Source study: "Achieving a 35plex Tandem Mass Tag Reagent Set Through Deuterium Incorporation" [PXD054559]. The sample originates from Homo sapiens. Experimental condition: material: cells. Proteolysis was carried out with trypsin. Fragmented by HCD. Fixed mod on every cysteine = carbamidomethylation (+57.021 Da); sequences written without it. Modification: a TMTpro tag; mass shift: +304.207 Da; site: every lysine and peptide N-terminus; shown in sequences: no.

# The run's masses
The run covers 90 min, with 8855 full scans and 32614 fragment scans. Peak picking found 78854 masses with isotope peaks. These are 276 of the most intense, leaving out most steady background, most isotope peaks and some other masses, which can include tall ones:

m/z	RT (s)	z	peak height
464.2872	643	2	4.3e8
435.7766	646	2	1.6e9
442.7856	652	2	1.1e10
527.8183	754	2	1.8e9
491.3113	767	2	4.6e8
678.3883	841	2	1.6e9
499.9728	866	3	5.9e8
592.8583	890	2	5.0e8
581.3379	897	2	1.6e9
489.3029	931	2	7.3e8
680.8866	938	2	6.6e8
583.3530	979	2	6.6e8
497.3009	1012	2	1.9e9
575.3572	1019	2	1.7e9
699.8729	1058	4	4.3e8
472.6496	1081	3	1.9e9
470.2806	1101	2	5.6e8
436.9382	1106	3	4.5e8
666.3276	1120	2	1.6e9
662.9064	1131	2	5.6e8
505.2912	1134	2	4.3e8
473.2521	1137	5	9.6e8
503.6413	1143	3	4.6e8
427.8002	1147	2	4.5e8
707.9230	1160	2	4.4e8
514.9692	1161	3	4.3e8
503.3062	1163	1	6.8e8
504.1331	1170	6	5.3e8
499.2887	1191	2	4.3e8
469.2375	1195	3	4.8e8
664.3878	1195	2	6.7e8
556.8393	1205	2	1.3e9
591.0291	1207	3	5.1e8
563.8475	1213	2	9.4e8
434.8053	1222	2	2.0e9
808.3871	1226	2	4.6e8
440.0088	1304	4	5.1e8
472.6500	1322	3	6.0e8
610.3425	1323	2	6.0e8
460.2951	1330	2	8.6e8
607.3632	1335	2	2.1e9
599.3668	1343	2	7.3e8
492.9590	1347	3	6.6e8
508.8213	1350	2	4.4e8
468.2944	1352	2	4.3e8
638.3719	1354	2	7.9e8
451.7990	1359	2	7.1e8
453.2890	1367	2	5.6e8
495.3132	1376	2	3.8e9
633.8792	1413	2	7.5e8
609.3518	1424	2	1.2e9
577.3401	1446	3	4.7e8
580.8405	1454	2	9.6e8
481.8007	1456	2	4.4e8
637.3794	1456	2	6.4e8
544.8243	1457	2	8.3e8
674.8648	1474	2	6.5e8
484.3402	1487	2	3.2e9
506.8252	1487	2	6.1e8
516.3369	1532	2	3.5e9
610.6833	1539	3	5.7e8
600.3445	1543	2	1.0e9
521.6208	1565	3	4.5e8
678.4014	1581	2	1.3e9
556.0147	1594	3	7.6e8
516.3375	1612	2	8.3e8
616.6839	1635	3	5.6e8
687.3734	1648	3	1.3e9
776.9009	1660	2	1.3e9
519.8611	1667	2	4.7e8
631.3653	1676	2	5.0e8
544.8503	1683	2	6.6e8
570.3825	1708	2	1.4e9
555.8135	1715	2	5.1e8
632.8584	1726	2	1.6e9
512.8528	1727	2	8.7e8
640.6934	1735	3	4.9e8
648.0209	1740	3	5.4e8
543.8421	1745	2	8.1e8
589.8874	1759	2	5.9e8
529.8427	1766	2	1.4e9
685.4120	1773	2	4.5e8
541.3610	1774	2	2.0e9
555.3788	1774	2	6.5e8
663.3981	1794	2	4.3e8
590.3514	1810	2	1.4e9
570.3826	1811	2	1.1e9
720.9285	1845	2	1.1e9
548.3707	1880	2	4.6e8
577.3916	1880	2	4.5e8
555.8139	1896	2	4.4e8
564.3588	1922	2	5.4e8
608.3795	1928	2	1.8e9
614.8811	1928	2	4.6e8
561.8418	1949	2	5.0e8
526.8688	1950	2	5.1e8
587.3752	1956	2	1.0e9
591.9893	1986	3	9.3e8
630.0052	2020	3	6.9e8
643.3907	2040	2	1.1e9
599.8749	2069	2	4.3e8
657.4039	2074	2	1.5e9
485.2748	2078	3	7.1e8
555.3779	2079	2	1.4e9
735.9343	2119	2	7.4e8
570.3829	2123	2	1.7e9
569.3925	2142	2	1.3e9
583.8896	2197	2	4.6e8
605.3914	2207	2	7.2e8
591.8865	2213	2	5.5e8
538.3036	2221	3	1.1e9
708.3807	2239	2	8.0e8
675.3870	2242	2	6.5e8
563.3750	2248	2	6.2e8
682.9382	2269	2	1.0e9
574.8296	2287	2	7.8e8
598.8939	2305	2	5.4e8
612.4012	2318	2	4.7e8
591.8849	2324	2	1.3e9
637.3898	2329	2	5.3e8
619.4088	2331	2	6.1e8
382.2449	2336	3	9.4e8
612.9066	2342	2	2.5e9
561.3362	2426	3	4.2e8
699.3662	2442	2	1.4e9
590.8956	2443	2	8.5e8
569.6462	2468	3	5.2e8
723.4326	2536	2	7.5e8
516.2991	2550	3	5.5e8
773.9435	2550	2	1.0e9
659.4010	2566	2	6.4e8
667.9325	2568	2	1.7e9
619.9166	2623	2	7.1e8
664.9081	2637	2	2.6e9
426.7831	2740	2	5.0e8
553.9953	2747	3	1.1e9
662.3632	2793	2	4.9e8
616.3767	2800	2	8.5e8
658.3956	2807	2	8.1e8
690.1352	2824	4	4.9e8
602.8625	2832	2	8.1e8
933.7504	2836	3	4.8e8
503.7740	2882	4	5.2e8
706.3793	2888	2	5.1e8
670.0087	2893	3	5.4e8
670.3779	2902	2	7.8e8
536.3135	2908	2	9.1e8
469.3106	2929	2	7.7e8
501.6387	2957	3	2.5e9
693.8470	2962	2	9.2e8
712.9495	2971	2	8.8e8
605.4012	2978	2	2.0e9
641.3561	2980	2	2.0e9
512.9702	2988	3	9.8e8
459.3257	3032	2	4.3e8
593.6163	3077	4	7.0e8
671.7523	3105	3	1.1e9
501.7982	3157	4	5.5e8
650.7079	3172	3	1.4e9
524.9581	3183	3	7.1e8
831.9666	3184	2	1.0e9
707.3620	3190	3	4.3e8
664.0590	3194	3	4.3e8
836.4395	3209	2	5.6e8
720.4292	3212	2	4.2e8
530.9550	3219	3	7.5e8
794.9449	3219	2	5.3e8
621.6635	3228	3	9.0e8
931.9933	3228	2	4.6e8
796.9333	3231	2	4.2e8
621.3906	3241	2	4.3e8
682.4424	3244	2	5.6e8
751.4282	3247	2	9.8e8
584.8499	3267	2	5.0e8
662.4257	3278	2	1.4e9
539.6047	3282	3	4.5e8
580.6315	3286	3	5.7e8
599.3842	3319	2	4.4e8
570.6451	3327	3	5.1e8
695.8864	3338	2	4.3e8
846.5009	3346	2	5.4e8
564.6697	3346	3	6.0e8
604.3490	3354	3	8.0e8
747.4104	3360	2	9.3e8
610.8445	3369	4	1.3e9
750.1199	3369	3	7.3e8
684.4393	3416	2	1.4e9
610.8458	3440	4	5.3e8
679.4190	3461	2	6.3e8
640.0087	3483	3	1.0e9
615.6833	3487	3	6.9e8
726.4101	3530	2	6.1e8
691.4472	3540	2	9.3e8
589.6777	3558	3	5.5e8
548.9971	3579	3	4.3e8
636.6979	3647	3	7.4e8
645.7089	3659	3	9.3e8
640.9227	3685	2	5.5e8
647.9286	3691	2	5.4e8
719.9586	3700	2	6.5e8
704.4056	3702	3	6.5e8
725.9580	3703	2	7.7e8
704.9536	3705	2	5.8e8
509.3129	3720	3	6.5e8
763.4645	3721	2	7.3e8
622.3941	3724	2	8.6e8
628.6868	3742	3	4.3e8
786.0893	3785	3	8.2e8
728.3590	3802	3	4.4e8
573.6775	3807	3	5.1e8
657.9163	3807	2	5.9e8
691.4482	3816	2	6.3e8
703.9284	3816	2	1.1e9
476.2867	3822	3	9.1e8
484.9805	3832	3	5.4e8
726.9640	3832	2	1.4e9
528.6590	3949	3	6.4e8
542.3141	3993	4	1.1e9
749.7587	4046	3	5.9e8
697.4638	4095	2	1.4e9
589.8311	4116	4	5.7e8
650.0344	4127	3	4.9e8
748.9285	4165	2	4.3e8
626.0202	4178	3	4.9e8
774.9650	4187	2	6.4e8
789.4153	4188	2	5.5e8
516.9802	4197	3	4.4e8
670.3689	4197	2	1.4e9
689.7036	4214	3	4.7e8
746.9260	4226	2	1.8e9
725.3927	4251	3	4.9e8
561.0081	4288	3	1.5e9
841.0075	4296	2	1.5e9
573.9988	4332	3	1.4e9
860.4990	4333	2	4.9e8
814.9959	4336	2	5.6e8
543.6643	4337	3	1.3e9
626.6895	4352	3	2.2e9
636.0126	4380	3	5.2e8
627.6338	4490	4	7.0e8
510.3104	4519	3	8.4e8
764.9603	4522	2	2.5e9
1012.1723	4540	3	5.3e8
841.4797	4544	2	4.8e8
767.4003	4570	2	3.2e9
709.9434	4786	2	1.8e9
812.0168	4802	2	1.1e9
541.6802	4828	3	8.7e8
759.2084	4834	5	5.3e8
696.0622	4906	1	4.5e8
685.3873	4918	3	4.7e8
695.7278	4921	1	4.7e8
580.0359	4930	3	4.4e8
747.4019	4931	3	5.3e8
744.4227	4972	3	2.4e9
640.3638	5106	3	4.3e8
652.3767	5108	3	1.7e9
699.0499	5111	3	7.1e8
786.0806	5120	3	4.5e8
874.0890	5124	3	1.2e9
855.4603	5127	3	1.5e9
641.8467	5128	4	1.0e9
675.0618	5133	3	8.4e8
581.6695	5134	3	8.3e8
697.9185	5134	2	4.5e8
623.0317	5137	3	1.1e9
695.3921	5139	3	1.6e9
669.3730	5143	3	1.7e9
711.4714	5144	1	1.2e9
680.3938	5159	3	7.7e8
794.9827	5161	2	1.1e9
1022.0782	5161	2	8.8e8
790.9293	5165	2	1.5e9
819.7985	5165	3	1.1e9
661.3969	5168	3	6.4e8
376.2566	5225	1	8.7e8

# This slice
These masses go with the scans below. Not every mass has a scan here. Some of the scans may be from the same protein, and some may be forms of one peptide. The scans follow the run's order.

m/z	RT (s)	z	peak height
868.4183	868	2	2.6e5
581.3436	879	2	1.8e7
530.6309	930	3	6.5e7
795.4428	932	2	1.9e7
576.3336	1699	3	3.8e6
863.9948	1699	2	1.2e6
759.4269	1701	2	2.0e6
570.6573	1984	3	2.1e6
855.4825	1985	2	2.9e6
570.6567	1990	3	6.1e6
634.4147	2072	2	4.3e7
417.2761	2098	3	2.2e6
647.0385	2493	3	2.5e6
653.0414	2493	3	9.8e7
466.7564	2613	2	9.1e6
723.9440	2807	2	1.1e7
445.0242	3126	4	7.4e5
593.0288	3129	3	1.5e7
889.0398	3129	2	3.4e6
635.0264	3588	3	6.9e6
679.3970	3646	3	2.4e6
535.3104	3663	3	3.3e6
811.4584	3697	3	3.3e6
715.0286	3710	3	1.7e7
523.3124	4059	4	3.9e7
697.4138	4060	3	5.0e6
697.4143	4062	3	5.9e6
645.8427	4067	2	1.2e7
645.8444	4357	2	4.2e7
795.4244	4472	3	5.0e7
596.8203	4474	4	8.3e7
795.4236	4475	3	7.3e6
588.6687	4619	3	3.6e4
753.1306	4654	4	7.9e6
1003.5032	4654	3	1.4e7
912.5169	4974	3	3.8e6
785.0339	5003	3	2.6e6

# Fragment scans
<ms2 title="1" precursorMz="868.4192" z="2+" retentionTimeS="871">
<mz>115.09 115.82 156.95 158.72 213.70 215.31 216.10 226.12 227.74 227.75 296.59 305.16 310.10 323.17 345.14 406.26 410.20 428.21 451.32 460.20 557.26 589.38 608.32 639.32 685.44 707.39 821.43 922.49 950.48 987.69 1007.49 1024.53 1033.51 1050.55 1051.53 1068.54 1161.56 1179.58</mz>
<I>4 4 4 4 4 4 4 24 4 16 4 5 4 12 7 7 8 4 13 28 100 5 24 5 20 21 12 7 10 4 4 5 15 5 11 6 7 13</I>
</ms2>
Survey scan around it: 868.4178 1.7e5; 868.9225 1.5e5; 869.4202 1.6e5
Peak assignments: 460.20 [y4] | 557.26 [y5 +P] | 406.26 [b1 +T] | 608.32 [b3 +SD] | 707.39 [b4 +V] | 821.43 [b5 +N] | 950.48 [b6 +E] | 1051.53 [b7 +T] | 1179.58 [b8 +Q] | 345.14 [y3-H2O] | 1033.51 [b7-H2O] | 1161.56 [b8-H2O] | 922.49 [a6] | 216.10 [QS internal] | 226.12 [QP internal] | 323.17 [QPP internal] | 410.20 [PPQS internal]
Proposed peptides:
1) TSDVNETQPPQSE (0.99)
From: Myosin-10 (MYH10, P35580)

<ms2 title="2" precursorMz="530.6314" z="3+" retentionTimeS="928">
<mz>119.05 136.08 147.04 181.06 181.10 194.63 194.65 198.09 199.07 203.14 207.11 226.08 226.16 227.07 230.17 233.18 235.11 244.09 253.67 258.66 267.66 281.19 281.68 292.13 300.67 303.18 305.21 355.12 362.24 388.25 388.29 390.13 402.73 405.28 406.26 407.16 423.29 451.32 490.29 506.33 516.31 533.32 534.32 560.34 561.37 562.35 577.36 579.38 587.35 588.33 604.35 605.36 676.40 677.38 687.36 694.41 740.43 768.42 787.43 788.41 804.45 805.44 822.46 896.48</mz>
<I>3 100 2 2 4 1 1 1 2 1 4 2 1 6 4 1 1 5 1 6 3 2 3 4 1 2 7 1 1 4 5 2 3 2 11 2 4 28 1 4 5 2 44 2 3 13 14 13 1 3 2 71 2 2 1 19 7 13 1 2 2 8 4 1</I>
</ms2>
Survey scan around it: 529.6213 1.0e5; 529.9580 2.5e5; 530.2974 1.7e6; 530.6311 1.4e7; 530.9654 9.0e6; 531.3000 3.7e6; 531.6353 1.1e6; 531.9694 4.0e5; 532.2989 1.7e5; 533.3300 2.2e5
Peak assignments: 451.32 [y1 +K] | 226.16 [y1++] | 579.38 [y2 +Q] | 694.41 [y3 +D] | 822.46 [y4 +Q] | 406.26 [b1 +T] | 534.32 [b2 +Q] | 605.36 [b3 +A] | 768.42 [b4 +Y] | 896.48 [b5 +Q] | 561.37 [y2-H2O] | 562.35 [y2-NH3] | 281.68 [y2-NH3++] | 676.40 [y3-H2O] | 677.38 [y3-NH3] | 804.45 [y4-H2O] | 805.44 [y4-NH3] | 402.73 [y4-H2O++] | 516.31 [b2-H2O] | 587.35 [b3-H2O] | 588.33 [b3-NH3] | 506.33 [a2] | 577.36 [a3] | 740.43 [a4] | 207.11 [AY-CO internal] | 235.11 [AY internal] | 244.09 [QD internal] | 292.13 [YQ internal] | 407.16 [YQD internal] | 136.08 [imm. Y] | 305.21 [whole tag]
Proposed peptides:
1) TQAYQDQK (0.99)
From: Phosphoglucomutase-1 (PGM1, P36871)

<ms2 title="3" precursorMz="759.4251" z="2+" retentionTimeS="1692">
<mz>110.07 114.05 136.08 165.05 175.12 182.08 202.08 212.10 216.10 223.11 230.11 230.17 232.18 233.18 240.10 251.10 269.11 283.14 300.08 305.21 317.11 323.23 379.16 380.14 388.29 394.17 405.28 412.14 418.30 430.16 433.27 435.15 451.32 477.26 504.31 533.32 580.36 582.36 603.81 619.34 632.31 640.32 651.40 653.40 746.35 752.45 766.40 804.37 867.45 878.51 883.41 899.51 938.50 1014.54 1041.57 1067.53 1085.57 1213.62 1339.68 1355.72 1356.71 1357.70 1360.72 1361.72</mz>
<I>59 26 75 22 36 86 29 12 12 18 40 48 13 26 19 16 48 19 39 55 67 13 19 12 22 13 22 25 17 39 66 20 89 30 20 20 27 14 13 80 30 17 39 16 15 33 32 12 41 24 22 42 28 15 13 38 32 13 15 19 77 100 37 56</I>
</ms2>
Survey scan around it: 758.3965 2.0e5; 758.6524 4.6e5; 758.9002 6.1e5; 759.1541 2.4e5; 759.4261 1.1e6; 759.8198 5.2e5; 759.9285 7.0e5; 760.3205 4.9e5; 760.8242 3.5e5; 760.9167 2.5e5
Peak assignments: 451.32 [y1 +K] | 580.36 [y2 +E] | 651.40 [y3 +A] | 752.45 [y4 +T] | 899.51 [y5 +F] | 1014.54 [y6 +D] | 1085.57 [y7 +A] | 433.27 [b1 +Q] | 504.31 [b2 +A] | 619.34 [b3 +D] | 766.40 [b4 +F] | 867.45 [b5 +T] | 938.50 [b6 +A] | 1067.53 [b7 +E] | 405.28 [a1] | 305.21 [whole tag]
Proposed peptides:
1) QADFTAEK (0.99)
From: Intracellular hyaluronan-binding protein 4 (HABP4, Q5JVS0)
Probably mixed in: GDYPQAMK [z=2] - 477.26 [b2] | 582.36 [y2] | 640.32 [b3] | 653.40 [y3] | 878.51 [y5] | 1041.57 [y6]

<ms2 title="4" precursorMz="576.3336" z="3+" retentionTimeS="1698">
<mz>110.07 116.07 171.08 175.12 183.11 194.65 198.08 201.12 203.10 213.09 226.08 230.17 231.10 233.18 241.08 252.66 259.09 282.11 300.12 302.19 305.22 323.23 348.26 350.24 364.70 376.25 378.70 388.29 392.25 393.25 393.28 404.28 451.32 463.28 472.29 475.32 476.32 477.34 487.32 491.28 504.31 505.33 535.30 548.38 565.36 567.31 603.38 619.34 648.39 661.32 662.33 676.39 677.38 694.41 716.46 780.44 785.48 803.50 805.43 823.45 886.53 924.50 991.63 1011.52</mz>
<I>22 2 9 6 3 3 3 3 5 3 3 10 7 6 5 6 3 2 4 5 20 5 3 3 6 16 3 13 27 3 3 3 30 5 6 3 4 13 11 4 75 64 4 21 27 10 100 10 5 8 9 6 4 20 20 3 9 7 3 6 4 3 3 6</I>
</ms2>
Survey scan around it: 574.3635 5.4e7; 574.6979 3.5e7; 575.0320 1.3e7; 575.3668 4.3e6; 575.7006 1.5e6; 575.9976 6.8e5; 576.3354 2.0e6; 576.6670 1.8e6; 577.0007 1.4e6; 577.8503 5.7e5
Peak assignments: 451.32 [y1 +K] | 565.36 [y2 +N] | 694.41 [y3 +E] | 823.45 [y4 +E] | 924.50 [y5 +T] | 1011.52 [y6 +S] | 376.25 [b1 +A] | 504.31 [b2 +Q] | 603.38 [b3 +V] | 716.46 [b4 +I] | 803.50 [b5 +S] | 676.39 [y3-H2O] | 677.38 [y3-NH3] | 785.48 [b5-H2O] | 886.53 [b6-H2O] | 348.26 [a1] | 476.32 [a2] | 183.11 [IS-H2O internal] | 201.12 [IS internal] | 203.10 [TE-CO internal] | 213.09 [TE-H2O internal] | 231.10 [TE internal] | 241.08 [EE-H2O internal] | 259.09 [EE internal] | 305.22 [whole tag]
Proposed peptides:
1) AQVISTEENK (0.99)
From: Tudor domain-containing protein 7 (TDRD7, Q8NHU6)

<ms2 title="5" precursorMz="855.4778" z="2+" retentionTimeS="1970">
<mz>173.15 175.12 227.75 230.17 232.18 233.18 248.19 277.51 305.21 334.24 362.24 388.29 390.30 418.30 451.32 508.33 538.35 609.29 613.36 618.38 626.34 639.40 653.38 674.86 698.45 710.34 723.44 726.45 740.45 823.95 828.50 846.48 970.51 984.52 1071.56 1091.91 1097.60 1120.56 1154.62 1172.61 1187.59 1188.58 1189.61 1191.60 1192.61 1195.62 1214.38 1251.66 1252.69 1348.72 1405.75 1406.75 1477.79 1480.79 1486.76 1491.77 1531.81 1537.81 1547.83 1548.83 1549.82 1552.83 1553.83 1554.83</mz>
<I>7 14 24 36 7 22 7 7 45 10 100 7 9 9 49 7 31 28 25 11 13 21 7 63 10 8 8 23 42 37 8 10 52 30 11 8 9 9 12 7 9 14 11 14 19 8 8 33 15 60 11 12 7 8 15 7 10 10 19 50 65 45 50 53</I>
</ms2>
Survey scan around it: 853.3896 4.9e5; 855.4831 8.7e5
Peak assignments: 451.32 [y1 +K] | 538.35 [y2 +S] | 639.40 [y3 +T] | 740.45 [y4 +T] | 984.52 [y6 +ED] | 1097.60 [y7 +L] | 1154.62 [y8 +G] | 1251.66 [y9 +P] | 626.34 [y9++] | 1348.72 [y10 +P] | 674.86 [y10++] | 362.24 [b1 +G] | 613.36 [b4 +PPG] | 726.45 [b5 +L] | 970.51 [b7 +ED] | 1071.56 [b8 +T] | 1172.61 [b9 +T] | 334.24 [a1] | 698.45 [a5] | 846.48 [precursor-H2O++] | 609.29 [PPGLED internal] | 305.21 [whole tag]
Proposed peptides:
1) GPPGLEDTTSK (0.99)
From: Ubiquitin carboxyl-terminal hydrolase 19 (USP19, O94966)

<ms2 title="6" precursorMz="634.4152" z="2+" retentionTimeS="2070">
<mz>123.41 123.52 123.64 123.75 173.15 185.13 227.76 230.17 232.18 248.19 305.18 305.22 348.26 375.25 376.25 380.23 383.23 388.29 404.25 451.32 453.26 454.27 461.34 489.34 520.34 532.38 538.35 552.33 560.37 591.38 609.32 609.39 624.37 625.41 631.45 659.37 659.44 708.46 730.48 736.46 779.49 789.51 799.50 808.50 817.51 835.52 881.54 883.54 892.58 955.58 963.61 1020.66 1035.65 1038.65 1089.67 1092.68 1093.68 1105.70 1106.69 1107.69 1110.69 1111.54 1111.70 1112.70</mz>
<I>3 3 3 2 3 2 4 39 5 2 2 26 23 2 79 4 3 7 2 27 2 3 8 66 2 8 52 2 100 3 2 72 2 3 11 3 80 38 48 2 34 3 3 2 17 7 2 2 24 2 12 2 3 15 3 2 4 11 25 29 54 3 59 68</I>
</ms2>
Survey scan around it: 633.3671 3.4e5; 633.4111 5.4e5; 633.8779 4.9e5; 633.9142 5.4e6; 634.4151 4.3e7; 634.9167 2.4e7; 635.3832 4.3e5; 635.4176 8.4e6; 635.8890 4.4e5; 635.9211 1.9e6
Peak assignments: 451.32 [y1 +K] | 538.35 [y2 +S] | 609.39 [y3 +A] | 708.46 [y4 +V] | 779.49 [y5 +A] | 892.58 [y6 +L] | 376.25 [b1 +A] | 489.34 [b2 +L] | 560.37 [b3 +A] | 659.44 [b4 +V] | 730.48 [b5 +A] | 817.51 [b6 +S] | 520.34 [y2-H2O] | 591.38 [y3-H2O] | 799.50 [b6-H2O] | 348.26 [a1] | 461.34 [a2] | 532.38 [a3] | 631.45 [a4] | 789.51 [a6] | 625.41 [precursor-H2O++] | 185.13 [LA internal] | 305.22 [whole tag]
Proposed peptides:
1) ALAVASK (0.99)
From: Myosin-10 (MYH10, P35580) (or a close relative)

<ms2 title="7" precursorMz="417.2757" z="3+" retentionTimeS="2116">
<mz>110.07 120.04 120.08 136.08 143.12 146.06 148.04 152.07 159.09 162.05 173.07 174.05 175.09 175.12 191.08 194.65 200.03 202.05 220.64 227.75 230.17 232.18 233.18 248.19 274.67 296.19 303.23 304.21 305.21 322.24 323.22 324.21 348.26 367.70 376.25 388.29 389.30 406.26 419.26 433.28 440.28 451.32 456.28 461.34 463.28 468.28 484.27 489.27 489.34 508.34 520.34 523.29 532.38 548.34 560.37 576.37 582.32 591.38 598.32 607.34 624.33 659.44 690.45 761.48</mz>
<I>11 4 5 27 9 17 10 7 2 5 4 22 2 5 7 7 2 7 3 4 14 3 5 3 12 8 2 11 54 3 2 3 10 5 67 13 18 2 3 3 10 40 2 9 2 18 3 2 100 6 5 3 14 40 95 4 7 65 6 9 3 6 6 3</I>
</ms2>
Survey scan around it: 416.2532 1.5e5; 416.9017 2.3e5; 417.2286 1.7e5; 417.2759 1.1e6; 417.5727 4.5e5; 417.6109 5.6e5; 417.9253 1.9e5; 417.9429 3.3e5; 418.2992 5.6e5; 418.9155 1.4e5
Against scan 6, this peptide measures about 18.01 Da lighter. Shared peaks include scan 6's b1, b2, b3, b4 and y1. Shifted by that mass: scan 6's y2 to 520.34, y3 to 591.38, y4 to 690.45, y5 to 761.48.
Peak assignments: 451.32 [y1 +K] | 520.34 [y2 +S[-18.0106]] | 591.38 [y3 +A] | 296.19 [y3++] | 690.45 [y4 +V] | 761.48 [y5 +A] | 376.25 [b1 +A] | 489.34 [b2 +L] | 560.37 [b3 +A] | 659.44 [b4 +V] | 348.26 [a1] | 461.34 [a2] | 532.38 [a3] | 305.21 [whole tag]
Proposed peptides:
1) ALAVAS[-18.0106]K (0.90)
From: Myosin-10 (MYH10, P35580) (or a close relative)

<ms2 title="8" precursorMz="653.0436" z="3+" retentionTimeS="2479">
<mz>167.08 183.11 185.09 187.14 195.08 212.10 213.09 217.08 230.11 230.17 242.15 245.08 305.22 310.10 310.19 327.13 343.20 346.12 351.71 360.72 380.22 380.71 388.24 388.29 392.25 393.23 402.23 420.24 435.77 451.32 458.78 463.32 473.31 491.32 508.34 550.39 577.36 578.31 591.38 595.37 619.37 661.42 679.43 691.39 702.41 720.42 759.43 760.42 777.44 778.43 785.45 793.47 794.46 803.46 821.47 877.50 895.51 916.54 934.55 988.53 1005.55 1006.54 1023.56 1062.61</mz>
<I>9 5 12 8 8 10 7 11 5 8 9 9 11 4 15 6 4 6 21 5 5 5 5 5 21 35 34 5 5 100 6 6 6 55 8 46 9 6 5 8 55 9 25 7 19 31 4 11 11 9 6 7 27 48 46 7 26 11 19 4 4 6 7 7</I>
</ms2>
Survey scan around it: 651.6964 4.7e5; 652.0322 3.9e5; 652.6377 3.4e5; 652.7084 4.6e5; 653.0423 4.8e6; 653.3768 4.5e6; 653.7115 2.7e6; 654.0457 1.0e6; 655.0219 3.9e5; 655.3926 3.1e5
Peak assignments: 451.32 [y1 +K] | 550.39 [y2 +V] | 679.43 [y3 +E] | 794.46 [y4 +D] | 895.51 [y5 +T] | 1023.56 [y6 +Q] | 392.25 [b1 +S] | 491.32 [b2 +V] | 619.37 [b3 +Q] | 720.42 [b4 +T] | 821.47 [b5 +T] | 934.55 [b6 +L] | 1062.61 [b7 +Q] | 661.42 [y3-H2O] | 877.50 [y5-H2O] | 1005.55 [y6-H2O] | 1006.54 [y6-NH3] | 473.31 [b2-H2O] | 702.41 [b4-H2O] | 803.46 [b5-H2O] | 916.54 [b6-H2O] | 463.32 [a2] | 591.38 [a3] | 793.47 [a5] | 212.10 [QT-H2O internal] | 217.08 [TD internal] | 230.11 [QT internal] | 242.15 [LQ internal] | 245.08 [DE internal] | 343.20 [TLQ internal] | 346.12 [TDE internal] | 305.22 [whole tag]
Proposed peptides:
1) SVQTTLQTDEVK (0.99)
From: Erlin-2 (ERLIN2, O94905) (or a close relative)

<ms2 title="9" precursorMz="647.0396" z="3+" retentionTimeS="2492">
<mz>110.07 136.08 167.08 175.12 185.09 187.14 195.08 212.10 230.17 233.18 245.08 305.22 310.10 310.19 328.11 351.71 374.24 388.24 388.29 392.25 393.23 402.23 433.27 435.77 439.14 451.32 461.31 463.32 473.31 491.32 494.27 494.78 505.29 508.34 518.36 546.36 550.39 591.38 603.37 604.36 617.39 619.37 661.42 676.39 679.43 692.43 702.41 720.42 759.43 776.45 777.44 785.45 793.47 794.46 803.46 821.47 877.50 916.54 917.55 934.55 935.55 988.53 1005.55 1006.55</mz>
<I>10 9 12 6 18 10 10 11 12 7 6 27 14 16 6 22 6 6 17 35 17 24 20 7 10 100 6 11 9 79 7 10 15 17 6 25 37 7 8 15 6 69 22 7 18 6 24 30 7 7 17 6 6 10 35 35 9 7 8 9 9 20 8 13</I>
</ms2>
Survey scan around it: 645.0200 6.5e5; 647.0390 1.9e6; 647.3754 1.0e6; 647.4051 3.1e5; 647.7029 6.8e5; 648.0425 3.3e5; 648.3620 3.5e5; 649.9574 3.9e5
Peak assignments: none made
Proposed peptides: unknown

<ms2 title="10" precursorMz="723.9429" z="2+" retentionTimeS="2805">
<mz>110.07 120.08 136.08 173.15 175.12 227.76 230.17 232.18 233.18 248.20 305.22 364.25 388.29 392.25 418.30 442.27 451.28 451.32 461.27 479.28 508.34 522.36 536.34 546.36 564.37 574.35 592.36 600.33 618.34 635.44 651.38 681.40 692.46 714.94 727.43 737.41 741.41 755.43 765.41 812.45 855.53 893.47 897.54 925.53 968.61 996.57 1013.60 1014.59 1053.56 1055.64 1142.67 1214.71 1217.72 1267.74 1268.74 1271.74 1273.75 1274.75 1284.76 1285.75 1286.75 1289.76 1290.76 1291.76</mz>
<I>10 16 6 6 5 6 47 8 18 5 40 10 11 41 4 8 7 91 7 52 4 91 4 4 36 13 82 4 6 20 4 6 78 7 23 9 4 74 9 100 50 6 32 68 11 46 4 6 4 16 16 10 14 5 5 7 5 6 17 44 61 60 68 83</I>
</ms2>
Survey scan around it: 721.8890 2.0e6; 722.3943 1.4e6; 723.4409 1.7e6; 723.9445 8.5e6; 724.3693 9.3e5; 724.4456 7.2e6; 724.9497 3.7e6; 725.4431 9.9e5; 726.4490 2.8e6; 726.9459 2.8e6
Peak assignments: 451.32 [y1 +K] | 522.36 [y2 +A] | 635.44 [y3 +I] | 692.46 [y4 +G] | 855.53 [y5 +Y] | 968.61 [y6 +L] | 1055.64 [y7 +S] | 392.25 [b1 +S] | 479.28 [b2 +S] | 592.36 [b3 +L] | 755.43 [b4 +Y] | 812.45 [b5 +G] | 925.53 [b6 +I] | 996.57 [b7 +A] | 461.27 [b2-H2O] | 574.35 [b3-H2O] | 737.41 [b4-H2O] | 364.25 [a1] | 451.28 [a2] | 564.37 [a3] | 727.43 [a4] | 897.54 [a6] | 714.94 [precursor-H2O++] | 136.08 [imm. Y] | 305.22 [whole tag]
Proposed peptides:
1) SSLYGIAK (0.99)
From: DENN domain-containing protein 4C (DENND4C, Q5VZ89)

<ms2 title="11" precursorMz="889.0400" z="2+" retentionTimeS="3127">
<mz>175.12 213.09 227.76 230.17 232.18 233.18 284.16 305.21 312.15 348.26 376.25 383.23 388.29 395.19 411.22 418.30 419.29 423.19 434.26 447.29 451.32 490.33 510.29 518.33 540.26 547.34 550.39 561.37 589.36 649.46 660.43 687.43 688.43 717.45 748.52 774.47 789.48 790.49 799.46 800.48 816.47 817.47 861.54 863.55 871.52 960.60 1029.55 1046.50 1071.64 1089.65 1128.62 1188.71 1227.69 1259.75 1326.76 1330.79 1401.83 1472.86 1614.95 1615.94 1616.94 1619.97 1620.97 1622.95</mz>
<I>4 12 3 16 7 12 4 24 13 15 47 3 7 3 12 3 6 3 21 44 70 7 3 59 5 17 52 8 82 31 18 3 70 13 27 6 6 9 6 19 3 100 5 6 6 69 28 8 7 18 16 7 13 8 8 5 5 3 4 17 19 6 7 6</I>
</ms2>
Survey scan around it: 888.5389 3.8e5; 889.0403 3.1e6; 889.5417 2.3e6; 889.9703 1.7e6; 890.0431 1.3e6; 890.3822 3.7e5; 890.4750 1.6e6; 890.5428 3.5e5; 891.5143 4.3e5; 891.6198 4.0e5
Peak assignments: 451.32 [y1 +K] | 550.39 [y2 +V] | 649.46 [y3 +V] | 748.52 [y4 +V] | 863.55 [y5 +D] | 960.60 [y6 +P] | 1089.65 [y7 +E] | 1188.71 [y8 +V] | 1259.75 [y9 +A] | 1330.79 [y10 +A] | 1401.83 [y11 +A] | 376.25 [b1 +A] | 447.29 [b2 +A] | 518.33 [b3 +A] | 589.36 [b4 +A] | 688.43 [b5 +V] | 817.47 [b6 +E] | 1029.55 [b8 +PD] | 1128.62 [b9 +V] | 1227.69 [b10 +V] | 1326.76 [b11 +V] | 1071.64 [y7-H2O] | 799.46 [b6-H2O] | 348.26 [a1] | 419.29 [a2] | 490.33 [a3] | 561.37 [a4] | 789.48 [a6] | 213.09 [PD internal] | 312.15 [PDV internal] | 411.22 [PDVV internal] | 510.29 [PDVVV internal] | 305.21 [whole tag]
Proposed peptides:
1) AAAAVEPDVVVK (0.99)
From: Selenoprotein S (SELENOS, Q9BQE4)

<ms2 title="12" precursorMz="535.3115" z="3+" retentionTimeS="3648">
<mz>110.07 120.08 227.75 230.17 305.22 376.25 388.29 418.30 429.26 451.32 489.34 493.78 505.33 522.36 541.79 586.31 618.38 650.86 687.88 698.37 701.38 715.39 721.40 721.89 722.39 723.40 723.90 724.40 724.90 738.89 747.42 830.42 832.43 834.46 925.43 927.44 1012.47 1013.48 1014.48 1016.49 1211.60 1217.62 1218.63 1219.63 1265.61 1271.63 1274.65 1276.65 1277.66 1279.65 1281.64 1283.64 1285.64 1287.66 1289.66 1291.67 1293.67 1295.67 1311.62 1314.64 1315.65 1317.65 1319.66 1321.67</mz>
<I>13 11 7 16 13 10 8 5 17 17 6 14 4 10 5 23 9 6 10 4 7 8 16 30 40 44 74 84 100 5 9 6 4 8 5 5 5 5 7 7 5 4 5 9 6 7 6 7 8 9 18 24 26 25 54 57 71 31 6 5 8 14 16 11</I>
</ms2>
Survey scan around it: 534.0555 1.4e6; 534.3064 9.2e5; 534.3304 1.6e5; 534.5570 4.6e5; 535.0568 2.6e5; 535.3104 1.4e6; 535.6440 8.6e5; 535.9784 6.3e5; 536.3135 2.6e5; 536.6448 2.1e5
Peak assignments: 451.32 [y1 +K] | 522.36 [y2 +A] | 429.26 [y5++ +ALE[+21.9819]] | 493.78 [y6++ +E] | 376.25 [b1 +A] | 489.34 [b2 +L] | 618.38 [b3 +E] | 747.42 [b4 +E] | 505.33 [y2-NH3] | 305.22 [whole tag]
Proposed peptides:
1) ALEEALEAK + a sodium ion in place of a proton (+21.982 Da) (site open) (0.40)
2) another sequence or form (0.60)
From: Myosin-10 (MYH10, P35580) (or a close relative), if the peptide is right

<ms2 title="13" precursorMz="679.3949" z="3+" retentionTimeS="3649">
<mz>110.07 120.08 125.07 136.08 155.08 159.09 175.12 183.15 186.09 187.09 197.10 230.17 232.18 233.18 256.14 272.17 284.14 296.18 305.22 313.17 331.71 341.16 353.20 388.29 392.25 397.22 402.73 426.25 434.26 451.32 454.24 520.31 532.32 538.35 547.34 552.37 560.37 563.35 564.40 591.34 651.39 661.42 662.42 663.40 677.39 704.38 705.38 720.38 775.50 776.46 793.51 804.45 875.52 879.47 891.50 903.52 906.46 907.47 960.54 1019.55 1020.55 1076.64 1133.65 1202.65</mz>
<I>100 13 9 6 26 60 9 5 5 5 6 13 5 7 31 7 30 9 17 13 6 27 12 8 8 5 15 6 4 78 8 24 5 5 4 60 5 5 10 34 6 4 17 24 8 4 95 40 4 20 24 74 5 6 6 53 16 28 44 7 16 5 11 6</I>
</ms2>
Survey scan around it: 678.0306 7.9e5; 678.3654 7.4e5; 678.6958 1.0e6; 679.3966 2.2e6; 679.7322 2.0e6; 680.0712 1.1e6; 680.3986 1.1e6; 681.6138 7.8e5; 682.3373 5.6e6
Peak assignments: 451.32 [y1 +K] | 552.37 [y2 +T] | 793.51 [y4 +IQ] | 1076.64 [y6 +PW] | 392.25 [b1 +S] | 520.31 [b2 +Q] | 591.34 [b3 +A] | 705.38 [b4 +N] | 804.45 [b5 +V] | 903.52 [b6 +V] | 960.54 [b7 +G] | 662.42 [y3-H2O] | 663.40 [y3-NH3] | 331.71 [y3-H2O++] | 775.50 [y4-H2O] | 563.35 [a3] | 677.39 [a4] | 776.46 [a5] | 875.52 [a6] | 155.08 [GP internal] | 186.09 [AN internal] | 256.14 [PW-CO internal] | 284.14 [PW internal] | 341.16 [GPW internal] | 397.22 [PWI internal] | 454.24 [GPWI internal] | 159.09 [imm. W] | 305.22 [whole tag]
Proposed peptides:
1) SQANVVGPWIQTK (0.99)
From: Alpha-actinin-4 (ACTN4, O43707)

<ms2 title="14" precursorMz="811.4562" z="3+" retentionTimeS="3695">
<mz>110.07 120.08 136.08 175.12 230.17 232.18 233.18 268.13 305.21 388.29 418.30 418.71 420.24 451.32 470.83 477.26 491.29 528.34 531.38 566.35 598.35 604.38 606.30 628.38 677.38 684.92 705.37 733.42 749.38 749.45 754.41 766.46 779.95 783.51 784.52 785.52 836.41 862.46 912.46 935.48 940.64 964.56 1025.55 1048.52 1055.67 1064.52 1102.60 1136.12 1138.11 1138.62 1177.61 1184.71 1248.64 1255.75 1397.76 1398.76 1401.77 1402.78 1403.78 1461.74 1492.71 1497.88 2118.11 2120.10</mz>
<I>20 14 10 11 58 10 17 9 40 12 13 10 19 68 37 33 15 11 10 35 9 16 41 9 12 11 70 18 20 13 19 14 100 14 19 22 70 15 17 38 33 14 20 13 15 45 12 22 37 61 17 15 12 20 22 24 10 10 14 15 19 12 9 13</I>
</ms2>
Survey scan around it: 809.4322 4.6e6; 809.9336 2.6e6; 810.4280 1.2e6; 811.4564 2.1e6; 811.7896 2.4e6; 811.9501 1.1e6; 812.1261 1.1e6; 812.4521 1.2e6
Peak assignments: 451.32 [y1 +K] | 940.64 [y3 +GK] | 470.83 [y3++] | 1055.67 [y4 +N[+0.9840]] | 528.34 [y4++] | 1184.71 [y5 +E] | 1255.75 [y6 +A] | 628.38 [y6++] | 684.92 [y7++ +L] | 1497.88 [y8 +E] | 749.45 [y8++] | 477.26 [b2 +GD] | 606.30 [b3 +E] | 705.37 [b4 +V] | 836.41 [b5 +M] | 935.48 [b6 +V] | 1064.52 [b7 +E] | 1177.61 [b8 +L] | 1248.64 [b9 +A] | 1492.71 [b11 +EN[+0.9840]] | 677.38 [a4] | 305.21 [whole tag]
Proposed peptides:
1) GDEVMVELAEN[+0.9840]GKK (0.99)
From: Myosin-10 (MYH10, P35580)

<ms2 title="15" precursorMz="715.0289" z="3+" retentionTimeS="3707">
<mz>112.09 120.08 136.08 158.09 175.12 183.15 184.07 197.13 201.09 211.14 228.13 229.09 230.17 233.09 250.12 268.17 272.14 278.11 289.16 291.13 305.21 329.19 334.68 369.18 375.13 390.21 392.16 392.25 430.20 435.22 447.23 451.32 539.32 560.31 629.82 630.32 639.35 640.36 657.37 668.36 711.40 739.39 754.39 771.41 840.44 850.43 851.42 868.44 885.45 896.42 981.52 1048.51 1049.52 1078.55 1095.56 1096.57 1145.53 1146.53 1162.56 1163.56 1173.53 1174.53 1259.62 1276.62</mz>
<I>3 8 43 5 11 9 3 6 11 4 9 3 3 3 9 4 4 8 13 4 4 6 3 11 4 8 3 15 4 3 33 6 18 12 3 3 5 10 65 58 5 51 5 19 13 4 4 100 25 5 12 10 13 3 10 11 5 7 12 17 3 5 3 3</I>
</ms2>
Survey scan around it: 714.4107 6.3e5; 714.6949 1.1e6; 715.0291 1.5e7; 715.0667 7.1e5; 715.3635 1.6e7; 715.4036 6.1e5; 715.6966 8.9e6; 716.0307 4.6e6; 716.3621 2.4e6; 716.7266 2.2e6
Peak assignments: 175.12 [y1 +R] | 289.16 [y3 +GG] | 390.21 [y4 +T] | 447.23 [y5 +G] | 560.31 [y6 +L] | 657.37 [y7 +P] | 329.19 [y7++] | 771.41 [y8 +N] | 885.45 [y9 +N] | 1048.51 [y10 +Y] | 1162.56 [y11 +N] | 392.25 [b1 +S] | 539.32 [b2 +F] | 668.36 [b3 +E] | 739.39 [b4 +A] | 868.44 [b5 +E] | 981.52 [b6 +I] | 1095.56 [b7 +N] | 158.09 [y1-NH3] | 272.14 [y3-NH3] | 430.20 [y5-NH3] | 639.35 [y7-H2O] | 754.39 [y8-NH3] | 1145.53 [y11-NH3] | 629.82 [y12-NH3++] | 850.43 [b5-H2O] | 640.36 [a3] | 711.40 [a4] | 840.44 [a5] | 183.15 [PL-CO internal] | 201.09 [EA internal] | 211.14 [PL internal] | 228.13 [IN internal] | 229.09 [NN internal] | 250.12 [NY-CO internal] | 268.17 [PLG internal] | 278.11 [NY internal] | 392.16 [NYN internal] | 112.09 [imm. R-NH3] | 120.08 [imm. F] | 136.08 [imm. Y] | 305.21 [whole tag] | 630.32 [y12-NH3++ iso1] | 851.42 [b5-H2O iso1] | 1049.52 [y10 iso1] | 1096.57 [b7 iso1] | 1146.53 [y11-NH3 iso1]
Proposed peptides:
1) SFEAEINYNNPLGTGGR (0.99)
From: Ubiquitin carboxyl-terminal hydrolase 19 (USP19, O94966)

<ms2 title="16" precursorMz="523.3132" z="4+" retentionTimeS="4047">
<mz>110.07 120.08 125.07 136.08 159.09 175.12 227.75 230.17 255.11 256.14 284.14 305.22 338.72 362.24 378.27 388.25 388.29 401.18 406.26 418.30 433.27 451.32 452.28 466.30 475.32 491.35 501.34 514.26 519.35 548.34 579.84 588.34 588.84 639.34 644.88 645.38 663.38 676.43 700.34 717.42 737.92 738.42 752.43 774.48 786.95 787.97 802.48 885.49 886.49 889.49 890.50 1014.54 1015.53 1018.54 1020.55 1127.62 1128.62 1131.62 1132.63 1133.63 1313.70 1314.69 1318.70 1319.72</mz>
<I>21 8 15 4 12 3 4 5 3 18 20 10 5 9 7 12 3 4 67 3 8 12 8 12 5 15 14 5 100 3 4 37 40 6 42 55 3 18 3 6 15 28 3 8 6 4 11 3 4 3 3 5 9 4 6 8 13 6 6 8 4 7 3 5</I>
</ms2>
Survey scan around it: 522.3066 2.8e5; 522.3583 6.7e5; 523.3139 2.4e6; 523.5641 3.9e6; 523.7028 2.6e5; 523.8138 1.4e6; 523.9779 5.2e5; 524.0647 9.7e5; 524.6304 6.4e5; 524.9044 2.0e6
Peak assignments: 451.32 [y1 +K] | 676.43 [y3 +PQ] | 338.72 [y3++] | 388.25 [y4++ +V] | 466.30 [y5++ +R] | 588.34 [y7++ +ED] | 644.88 [y8++ +L] | 737.92 [y9++ +W] | 406.26 [b1 +T] | 519.35 [b2 +I] | 802.48 [b4 +PW] | 501.34 [b2-H2O] | 378.27 [a1] | 491.35 [a2] | 774.48 [a4] | 256.14 [PW-CO internal] | 284.14 [PW internal] | 401.18 [EDR internal] | 514.26 [LEDR internal] | 159.09 [imm. W] | 305.22 [whole tag] | 588.84 [y7++ iso1] | 645.38 [y8++ iso1]
Proposed peptides:
1) TIPWLEDRVPQK (0.99)
From: Alpha-actinin-4 (ACTN4, O43707)

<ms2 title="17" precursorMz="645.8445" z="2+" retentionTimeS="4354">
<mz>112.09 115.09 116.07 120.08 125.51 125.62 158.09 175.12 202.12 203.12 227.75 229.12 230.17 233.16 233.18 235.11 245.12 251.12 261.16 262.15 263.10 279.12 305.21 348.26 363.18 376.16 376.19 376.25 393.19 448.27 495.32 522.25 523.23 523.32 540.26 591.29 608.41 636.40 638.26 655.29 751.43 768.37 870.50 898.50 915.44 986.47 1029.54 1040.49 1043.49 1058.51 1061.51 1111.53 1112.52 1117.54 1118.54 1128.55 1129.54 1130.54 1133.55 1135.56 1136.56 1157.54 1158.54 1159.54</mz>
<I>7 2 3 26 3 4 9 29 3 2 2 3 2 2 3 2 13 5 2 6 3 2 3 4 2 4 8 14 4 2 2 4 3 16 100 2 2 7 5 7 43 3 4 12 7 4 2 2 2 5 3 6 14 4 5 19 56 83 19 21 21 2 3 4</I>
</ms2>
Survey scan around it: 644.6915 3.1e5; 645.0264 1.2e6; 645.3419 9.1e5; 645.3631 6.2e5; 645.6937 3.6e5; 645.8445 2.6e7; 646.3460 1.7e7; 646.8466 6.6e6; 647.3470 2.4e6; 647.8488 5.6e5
Peak assignments: 175.12 [y1 +R] | 262.15 [y2 +S] | 393.19 [y3 +M] | 540.26 [y4 +F] | 655.29 [y5 +D] | 768.37 [y6 +I] | 915.44 [y7 +F] | 376.25 [b1 +A] | 523.32 [b2 +F] | 636.40 [b3 +I] | 751.43 [b4 +D] | 898.50 [b5 +F] | 1029.54 [b6 +M] | 158.09 [y1-NH3] | 245.12 [y2-NH3] | 376.16 [y3-NH3] | 522.25 [y4-H2O] | 523.23 [y4-NH3] | 638.26 [y5-NH3] | 348.26 [a1] | 495.32 [a2] | 608.41 [a3] | 870.50 [a5] | 229.12 [ID internal] | 233.16 [FI-CO internal] | 235.11 [DF-CO internal] | 251.12 [FM-CO internal] | 261.16 [FI internal] | 263.10 [DF internal] | 279.12 [FM internal] | 376.19 [FID internal] | 112.09 [imm. R-NH3] | 120.08 [imm. F] | 305.21 [whole tag]
Proposed peptides:
1) AFIDFMSR (0.99)
From: Alpha-actinin-4 (ACTN4, O43707) (or a close relative)

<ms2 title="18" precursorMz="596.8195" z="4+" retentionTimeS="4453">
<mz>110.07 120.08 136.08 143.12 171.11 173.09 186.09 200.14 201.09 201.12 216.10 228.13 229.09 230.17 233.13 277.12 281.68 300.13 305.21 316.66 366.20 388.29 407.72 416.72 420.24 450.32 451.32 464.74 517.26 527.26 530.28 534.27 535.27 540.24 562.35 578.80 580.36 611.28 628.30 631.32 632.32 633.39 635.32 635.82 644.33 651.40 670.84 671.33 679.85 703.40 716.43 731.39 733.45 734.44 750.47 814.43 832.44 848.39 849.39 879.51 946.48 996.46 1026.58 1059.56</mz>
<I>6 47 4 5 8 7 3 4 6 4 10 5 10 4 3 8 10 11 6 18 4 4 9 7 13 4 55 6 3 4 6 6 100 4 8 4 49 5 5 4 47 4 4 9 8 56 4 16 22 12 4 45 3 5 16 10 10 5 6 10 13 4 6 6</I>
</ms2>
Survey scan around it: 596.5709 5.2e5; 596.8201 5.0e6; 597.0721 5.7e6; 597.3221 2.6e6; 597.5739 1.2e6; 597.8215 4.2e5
Peak assignments: 451.32 [y1 +K] | 580.36 [y2 +E] | 651.40 [y3 +A] | 750.47 [y4 +V] | 879.51 [y5 +E] | 1026.58 [y6 +F] | 420.24 [b1 +D] | 535.27 [b2 +D] | 632.32 [b3 +P] | 731.39 [b4 +V] | 832.44 [b5 +T] | 946.48 [b6 +N] | 1059.56 [b7 +L] | 562.35 [y2-H2O] | 281.68 [y2-H2O++] | 633.39 [y3-H2O] | 517.26 [b2-H2O] | 814.43 [b5-H2O] | 703.40 [a4] | 143.12 [VA-CO internal] | 171.11 [VA internal] | 173.09 [AE-CO internal] | 186.09 [NA internal] | 200.14 [NL-CO internal] | 201.09 [AE internal] | 201.12 [VT internal] | 216.10 [TN internal] | 228.13 [NL internal] | 229.09 [NN internal] | 277.12 [FE internal] | 300.13 [NNA internal] | 120.08 [imm. F] | 305.21 [whole tag]
Proposed peptides:
1) DDPVTNLNNAFEVAEK (0.99)
From: Alpha-actinin-4 (ACTN4, O43707)

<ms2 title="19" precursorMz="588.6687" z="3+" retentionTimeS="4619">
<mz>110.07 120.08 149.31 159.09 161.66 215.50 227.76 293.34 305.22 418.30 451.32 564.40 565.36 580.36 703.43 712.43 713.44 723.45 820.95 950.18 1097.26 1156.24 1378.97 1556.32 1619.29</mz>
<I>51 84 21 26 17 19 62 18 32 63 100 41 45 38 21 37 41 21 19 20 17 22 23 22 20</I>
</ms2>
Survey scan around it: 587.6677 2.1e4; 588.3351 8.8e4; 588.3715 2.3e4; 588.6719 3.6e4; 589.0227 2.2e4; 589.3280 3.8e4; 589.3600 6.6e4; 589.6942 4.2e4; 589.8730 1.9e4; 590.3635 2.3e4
Peak assignments: none made
Proposed peptides: not identified

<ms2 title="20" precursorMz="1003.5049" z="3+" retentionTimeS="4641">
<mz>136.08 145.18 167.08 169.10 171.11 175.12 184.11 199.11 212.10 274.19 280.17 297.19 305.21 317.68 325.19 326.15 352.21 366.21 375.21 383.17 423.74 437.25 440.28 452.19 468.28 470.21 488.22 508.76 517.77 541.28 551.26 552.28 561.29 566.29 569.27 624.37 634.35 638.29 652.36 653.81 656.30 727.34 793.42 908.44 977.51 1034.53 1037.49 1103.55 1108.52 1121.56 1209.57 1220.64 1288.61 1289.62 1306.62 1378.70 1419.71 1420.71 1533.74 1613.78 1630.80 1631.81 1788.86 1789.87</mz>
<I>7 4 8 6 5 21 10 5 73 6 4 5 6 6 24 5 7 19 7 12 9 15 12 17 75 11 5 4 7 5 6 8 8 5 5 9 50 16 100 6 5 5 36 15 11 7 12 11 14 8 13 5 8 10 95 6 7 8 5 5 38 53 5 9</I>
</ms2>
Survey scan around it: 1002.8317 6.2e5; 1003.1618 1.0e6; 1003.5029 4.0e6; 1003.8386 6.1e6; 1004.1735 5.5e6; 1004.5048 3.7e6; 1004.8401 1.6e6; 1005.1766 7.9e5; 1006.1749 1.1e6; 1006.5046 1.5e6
Peak assignments: 175.12 [y1 +R] | 274.19 [y2 +V] | 437.25 [y3 +Y] | 566.29 [y4 +E] | 793.42 [y6 +NL] | 908.44 [y7 +D] | 1037.49 [y8 +E] | 1108.52 [y9 +A] | 1209.57 [y10 +T] | 1306.62 [y11 +P] | 653.81 [y11++] | 1419.71 [y12 +L] | 1533.74 [y13 +N] | 1630.80 [y14 +P] | 1788.86 [y16 +SA] | 468.28 [b1 +Y] | 652.36 [b3 +PS] | 977.51 [b6 +PPM] | 1034.53 [b7 +G] | 1121.56 [b8 +S] | 1220.64 [b9 +V] | 1378.70 [b11 +SA] | 1288.61 [y11-H2O] | 1613.78 [y14-NH3] | 634.35 [b3-H2O] | 1103.55 [b8-H2O] | 440.28 [a1] | 624.37 [a3] | 169.10 [AP internal] | 171.11 [PT-CO internal] | 184.11 [PN-CO internal] | 199.11 [PT internal] | 212.10 [PN internal] | 325.19 [PNL internal] | 326.15 [PPM internal] | 383.17 [PPMG internal] | 470.21 [PPMGS internal] | 569.27 [PPMGSV internal] | 136.08 [imm. Y] | 305.21 [whole tag] | 1289.62 [y11-H2O iso1] | 1420.71 [y12 iso1] | 1631.81 [y14 iso1] | 1789.87 [y16 iso1]
Proposed peptides:
1) YPSPPMGSVSAPNLPTAEDNLEYVR (0.99)
From: Crk-like protein (CRKL, P46109)

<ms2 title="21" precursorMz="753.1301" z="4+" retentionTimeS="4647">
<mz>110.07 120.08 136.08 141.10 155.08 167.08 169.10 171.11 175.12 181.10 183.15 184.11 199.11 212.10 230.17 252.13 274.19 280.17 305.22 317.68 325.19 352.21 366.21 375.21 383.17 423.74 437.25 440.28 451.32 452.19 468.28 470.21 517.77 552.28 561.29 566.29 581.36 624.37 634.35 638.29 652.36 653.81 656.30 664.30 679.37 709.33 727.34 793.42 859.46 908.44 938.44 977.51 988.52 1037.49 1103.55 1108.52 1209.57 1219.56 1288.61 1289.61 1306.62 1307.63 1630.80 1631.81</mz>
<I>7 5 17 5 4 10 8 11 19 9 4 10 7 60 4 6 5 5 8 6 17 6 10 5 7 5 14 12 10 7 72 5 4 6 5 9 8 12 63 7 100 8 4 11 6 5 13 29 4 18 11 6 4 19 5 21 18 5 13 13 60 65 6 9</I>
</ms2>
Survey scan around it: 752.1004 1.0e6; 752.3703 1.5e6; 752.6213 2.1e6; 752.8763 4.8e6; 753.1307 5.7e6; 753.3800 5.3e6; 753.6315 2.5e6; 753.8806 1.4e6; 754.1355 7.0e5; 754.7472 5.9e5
Peak assignments: 175.12 [y1 +R] | 274.19 [y2 +V] | 437.25 [y3 +Y] | 566.29 [y4 +E] | 679.37 [y5 +L] | 793.42 [y6 +N] | 908.44 [y7 +D] | 1037.49 [y8 +E] | 1108.52 [y9 +A] | 1209.57 [y10 +T] | 1306.62 [y11 +P] | 653.81 [y11++] | 1630.80 [y14 +PNL] | 468.28 [b1 +Y] | 652.36 [b3 +PS] | 977.51 [b6 +PPM] | 1288.61 [y11-H2O] | 634.35 [b3-H2O] | 1103.55 [b8-H2O] | 440.28 [a1] | 624.37 [a3] | 141.10 [AP-CO internal] | 169.10 [AP internal] | 171.11 [PT-CO internal] | 181.10 [PT-H2O internal] | 184.11 [PN-CO internal] | 199.11 [PT internal] | 212.10 [PN internal] | 325.19 [PNL internal] | 383.17 [PPMG internal] | 470.21 [PPMGS internal] | 136.08 [imm. Y] | 305.22 [whole tag] | 1289.61 [y11-H2O iso1] | 1307.63 [y11 iso1] | 1631.81 [y14 iso1]
Proposed peptides:
1) YPSPPMGSVSAPNLPTAEDNLEYVR picked at isotope +1 (0.98)
From: Crk-like protein (CRKL, P46109)

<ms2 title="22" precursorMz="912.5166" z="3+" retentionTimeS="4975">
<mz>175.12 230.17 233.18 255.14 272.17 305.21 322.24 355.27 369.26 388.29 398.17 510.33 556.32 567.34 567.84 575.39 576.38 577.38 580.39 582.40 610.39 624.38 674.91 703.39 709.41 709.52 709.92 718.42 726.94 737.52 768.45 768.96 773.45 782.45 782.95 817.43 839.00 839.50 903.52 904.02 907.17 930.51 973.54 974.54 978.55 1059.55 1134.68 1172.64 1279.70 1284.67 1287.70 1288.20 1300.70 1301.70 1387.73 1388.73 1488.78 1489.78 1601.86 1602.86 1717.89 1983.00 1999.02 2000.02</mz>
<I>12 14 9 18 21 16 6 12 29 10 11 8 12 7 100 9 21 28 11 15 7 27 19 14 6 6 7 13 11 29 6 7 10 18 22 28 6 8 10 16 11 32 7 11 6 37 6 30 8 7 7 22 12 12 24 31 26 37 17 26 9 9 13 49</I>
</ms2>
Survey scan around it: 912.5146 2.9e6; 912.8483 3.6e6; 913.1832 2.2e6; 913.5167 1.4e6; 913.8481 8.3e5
Peak assignments: 175.12 [y1 +R] | 272.17 [y2 +P] | 556.32 [y5 +GNL] | 703.39 [y6 +F] | 817.43 [y7 +N] | 930.51 [y8 +I] | 1059.55 [y9 +E] | 1172.64 [y10 +L] | 1300.70 [y11 +Q] | 1387.73 [y12 +S] | 1488.78 [y13 +T] | 1601.86 [y14 +I] | 1999.02 [y18] | 737.52 [b1 +K] | 369.26 [b1++] | 510.33 [b4++ +PAN] | 1134.68 [b5 +D] | 567.84 [b5++] | 624.38 [b6++ +I] | 674.91 [b7++ +T] | 718.42 [b8++ +S] | 782.45 [b9++ +Q] | 839.00 [b10++ +L] | 903.52 [b11++ +E] | 255.14 [y2-NH3] | 709.41 [b8-H2O++] | 773.45 [b9-H2O++] | 709.52 [a1] | 398.17 [PAND internal] | 305.21 [whole tag] | 709.92 [b8-H2O++ iso1] | 782.95 [b9++ iso1] | 839.50 [b10++ iso1] | 904.02 [b11++ iso1] | 1301.70 [y11 iso1] | 1388.73 [y12 iso1] | 1489.78 [y13 iso1] | 1602.86 [y14 iso1]
Proposed peptides:
1) KPANDITSQLEINFGNLPR (0.99)
From: Intracellular hyaluronan-binding protein 4 (HABP4, Q5JVS0)

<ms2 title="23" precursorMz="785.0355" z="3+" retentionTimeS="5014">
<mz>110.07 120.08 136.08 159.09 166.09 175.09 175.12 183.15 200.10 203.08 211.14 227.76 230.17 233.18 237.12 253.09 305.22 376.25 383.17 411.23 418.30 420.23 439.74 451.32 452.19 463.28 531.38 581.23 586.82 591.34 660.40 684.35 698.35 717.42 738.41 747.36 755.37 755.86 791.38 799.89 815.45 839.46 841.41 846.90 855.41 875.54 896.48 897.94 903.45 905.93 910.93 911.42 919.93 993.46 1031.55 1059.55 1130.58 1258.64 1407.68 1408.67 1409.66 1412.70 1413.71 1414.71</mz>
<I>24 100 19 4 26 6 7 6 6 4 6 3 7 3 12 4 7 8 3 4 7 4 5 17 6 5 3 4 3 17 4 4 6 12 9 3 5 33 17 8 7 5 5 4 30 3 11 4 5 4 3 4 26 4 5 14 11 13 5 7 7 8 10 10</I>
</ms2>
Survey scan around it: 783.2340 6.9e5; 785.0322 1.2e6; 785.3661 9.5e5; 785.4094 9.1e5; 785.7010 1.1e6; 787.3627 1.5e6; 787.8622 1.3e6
Peak assignments: 166.09 [y1 +F] | 237.12 [y2 +A] | 376.25 [b1 +A] | 463.28 [b2 +S] | 591.34 [b3 +Q] | 738.41 [b4 +F] | 839.46 [b5 +T] | 896.48 [b6 +G] | 1059.55 [b7 +Y] | 1130.58 [b8 +A] | 1258.64 [b9 +Q] | 698.35 [b10++ +H] | 755.86 [b11++ +D] | 791.38 [b12++ +A] | 855.41 [b13++ +Q] | 919.93 [b14++ +E] | 993.46 [b15++ +F] | 747.36 [b11-NH3++] | 846.90 [b13-NH3++] | 910.93 [b14-H2O++] | 911.42 [b14-NH3++] | 1031.55 [a7] | 175.09 [MA-CO internal] | 200.10 [AQ internal] | 203.08 [MA internal] | 253.09 [HD internal] | 452.19 [AQHD internal] | 110.07 [imm. H] | 120.08 [imm. F] | 136.08 [imm. Y] | 305.22 [whole tag]
Proposed peptides:
1) ASQFTGYAQHDAQEFMAF (0.99)
From: Ubiquitin carboxyl-terminal hydrolase 19 (USP19, O94966)

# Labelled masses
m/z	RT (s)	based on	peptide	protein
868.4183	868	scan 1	TSDVNETQPPQSE	MYH10
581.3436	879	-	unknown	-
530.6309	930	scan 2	TQAYQDQK	PGM1
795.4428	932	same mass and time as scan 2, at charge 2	TQAYQDQK	PGM1
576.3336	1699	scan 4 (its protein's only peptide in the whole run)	AQVISTEENK	TDRD7 (rests on one peptide)
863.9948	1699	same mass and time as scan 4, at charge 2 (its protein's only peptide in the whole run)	AQVISTEENK	TDRD7 (rests on one peptide)
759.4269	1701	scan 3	QADFTAEK	HABP4
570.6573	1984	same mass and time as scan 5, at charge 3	GPPGLEDTTSK	USP19
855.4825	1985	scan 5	GPPGLEDTTSK	USP19
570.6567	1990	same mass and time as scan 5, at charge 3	GPPGLEDTTSK	USP19
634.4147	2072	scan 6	ALAVASK	MYH10 (or a close relative)
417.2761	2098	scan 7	ALAVAS[-18.0106]K	MYH10 (or a close relative)
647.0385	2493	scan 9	unknown	-
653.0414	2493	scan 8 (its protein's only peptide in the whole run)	SVQTTLQTDEVK	ERLIN2 (or a close relative) (rests on one peptide)
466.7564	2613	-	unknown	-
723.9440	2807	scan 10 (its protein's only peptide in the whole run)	SSLYGIAK	DENND4C (rests on one peptide)
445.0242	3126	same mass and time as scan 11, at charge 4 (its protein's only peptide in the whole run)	AAAAVEPDVVVK	SELENOS (rests on one peptide)
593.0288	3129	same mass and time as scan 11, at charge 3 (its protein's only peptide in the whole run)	AAAAVEPDVVVK	SELENOS (rests on one peptide)
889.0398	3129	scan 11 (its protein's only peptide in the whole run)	AAAAVEPDVVVK	SELENOS (rests on one peptide)
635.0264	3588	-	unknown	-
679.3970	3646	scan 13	SQANVVGPWIQTK	ACTN4
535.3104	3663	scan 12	ALEEALEAK and a sodium ion in place of a proton (+21.982 Da), position not fixed by the fragments (only a guess)	MYH10 (or a close relative), if the peptide is right
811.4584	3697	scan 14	GDEVMVELAEN[+0.9840]GKK	MYH10
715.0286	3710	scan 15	SFEAEINYNNPLGTGGR	USP19
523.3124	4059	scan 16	TIPWLEDRVPQK	ACTN4
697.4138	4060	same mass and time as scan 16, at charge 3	TIPWLEDRVPQK	ACTN4
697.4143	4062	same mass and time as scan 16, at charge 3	TIPWLEDRVPQK	ACTN4
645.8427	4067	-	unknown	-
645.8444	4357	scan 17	AFIDFMSR	ACTN4 (or a close relative)
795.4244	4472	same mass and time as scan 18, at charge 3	DDPVTNLNNAFEVAEK	ACTN4
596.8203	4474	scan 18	DDPVTNLNNAFEVAEK	ACTN4
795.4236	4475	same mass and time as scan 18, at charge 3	DDPVTNLNNAFEVAEK	ACTN4
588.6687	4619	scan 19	unknown	-
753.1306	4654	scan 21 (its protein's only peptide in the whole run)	YPSPPMGSVSAPNLPTAEDNLEYVR picked at isotope +1	CRKL (rests on one peptide)
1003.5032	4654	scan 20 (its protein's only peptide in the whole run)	YPSPPMGSVSAPNLPTAEDNLEYVR	CRKL (rests on one peptide)
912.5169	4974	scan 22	KPANDITSQLEINFGNLPR	HABP4
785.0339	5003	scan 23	ASQFTGYAQHDAQEFMAF	USP19

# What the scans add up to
- Scans 1, 6, 7 and 14: 3 peptides of Myosin-10 (MYH10, P35580). These scans cover residues 55-68, 1613-1619 and 1964-1976 of its 1976 residues. 1 of the peptides could also come from a close relative. Scan 12 may belong here too.
- Scans 3 and 22: 2 peptides of Intracellular hyaluronan-binding protein 4 (HABP4, Q5JVS0). These scans cover residues 159-166 and 348-366 of its 413 residues.
- Scans 5, 15 and 23: 3 peptides of Ubiquitin carboxyl-terminal hydrolase 19 (USP19, O94966). These scans cover residues 13-23, 529-545 and 578-595 of its 1318 residues.
- Scans 13, 16, 17 and 18: 4 peptides of Alpha-actinin-4 (ACTN4, O43707). These scans cover residues 218-233, 312-323, 656-668 and 830-837 of its 911 residues. 1 of the peptides could also come from a close relative.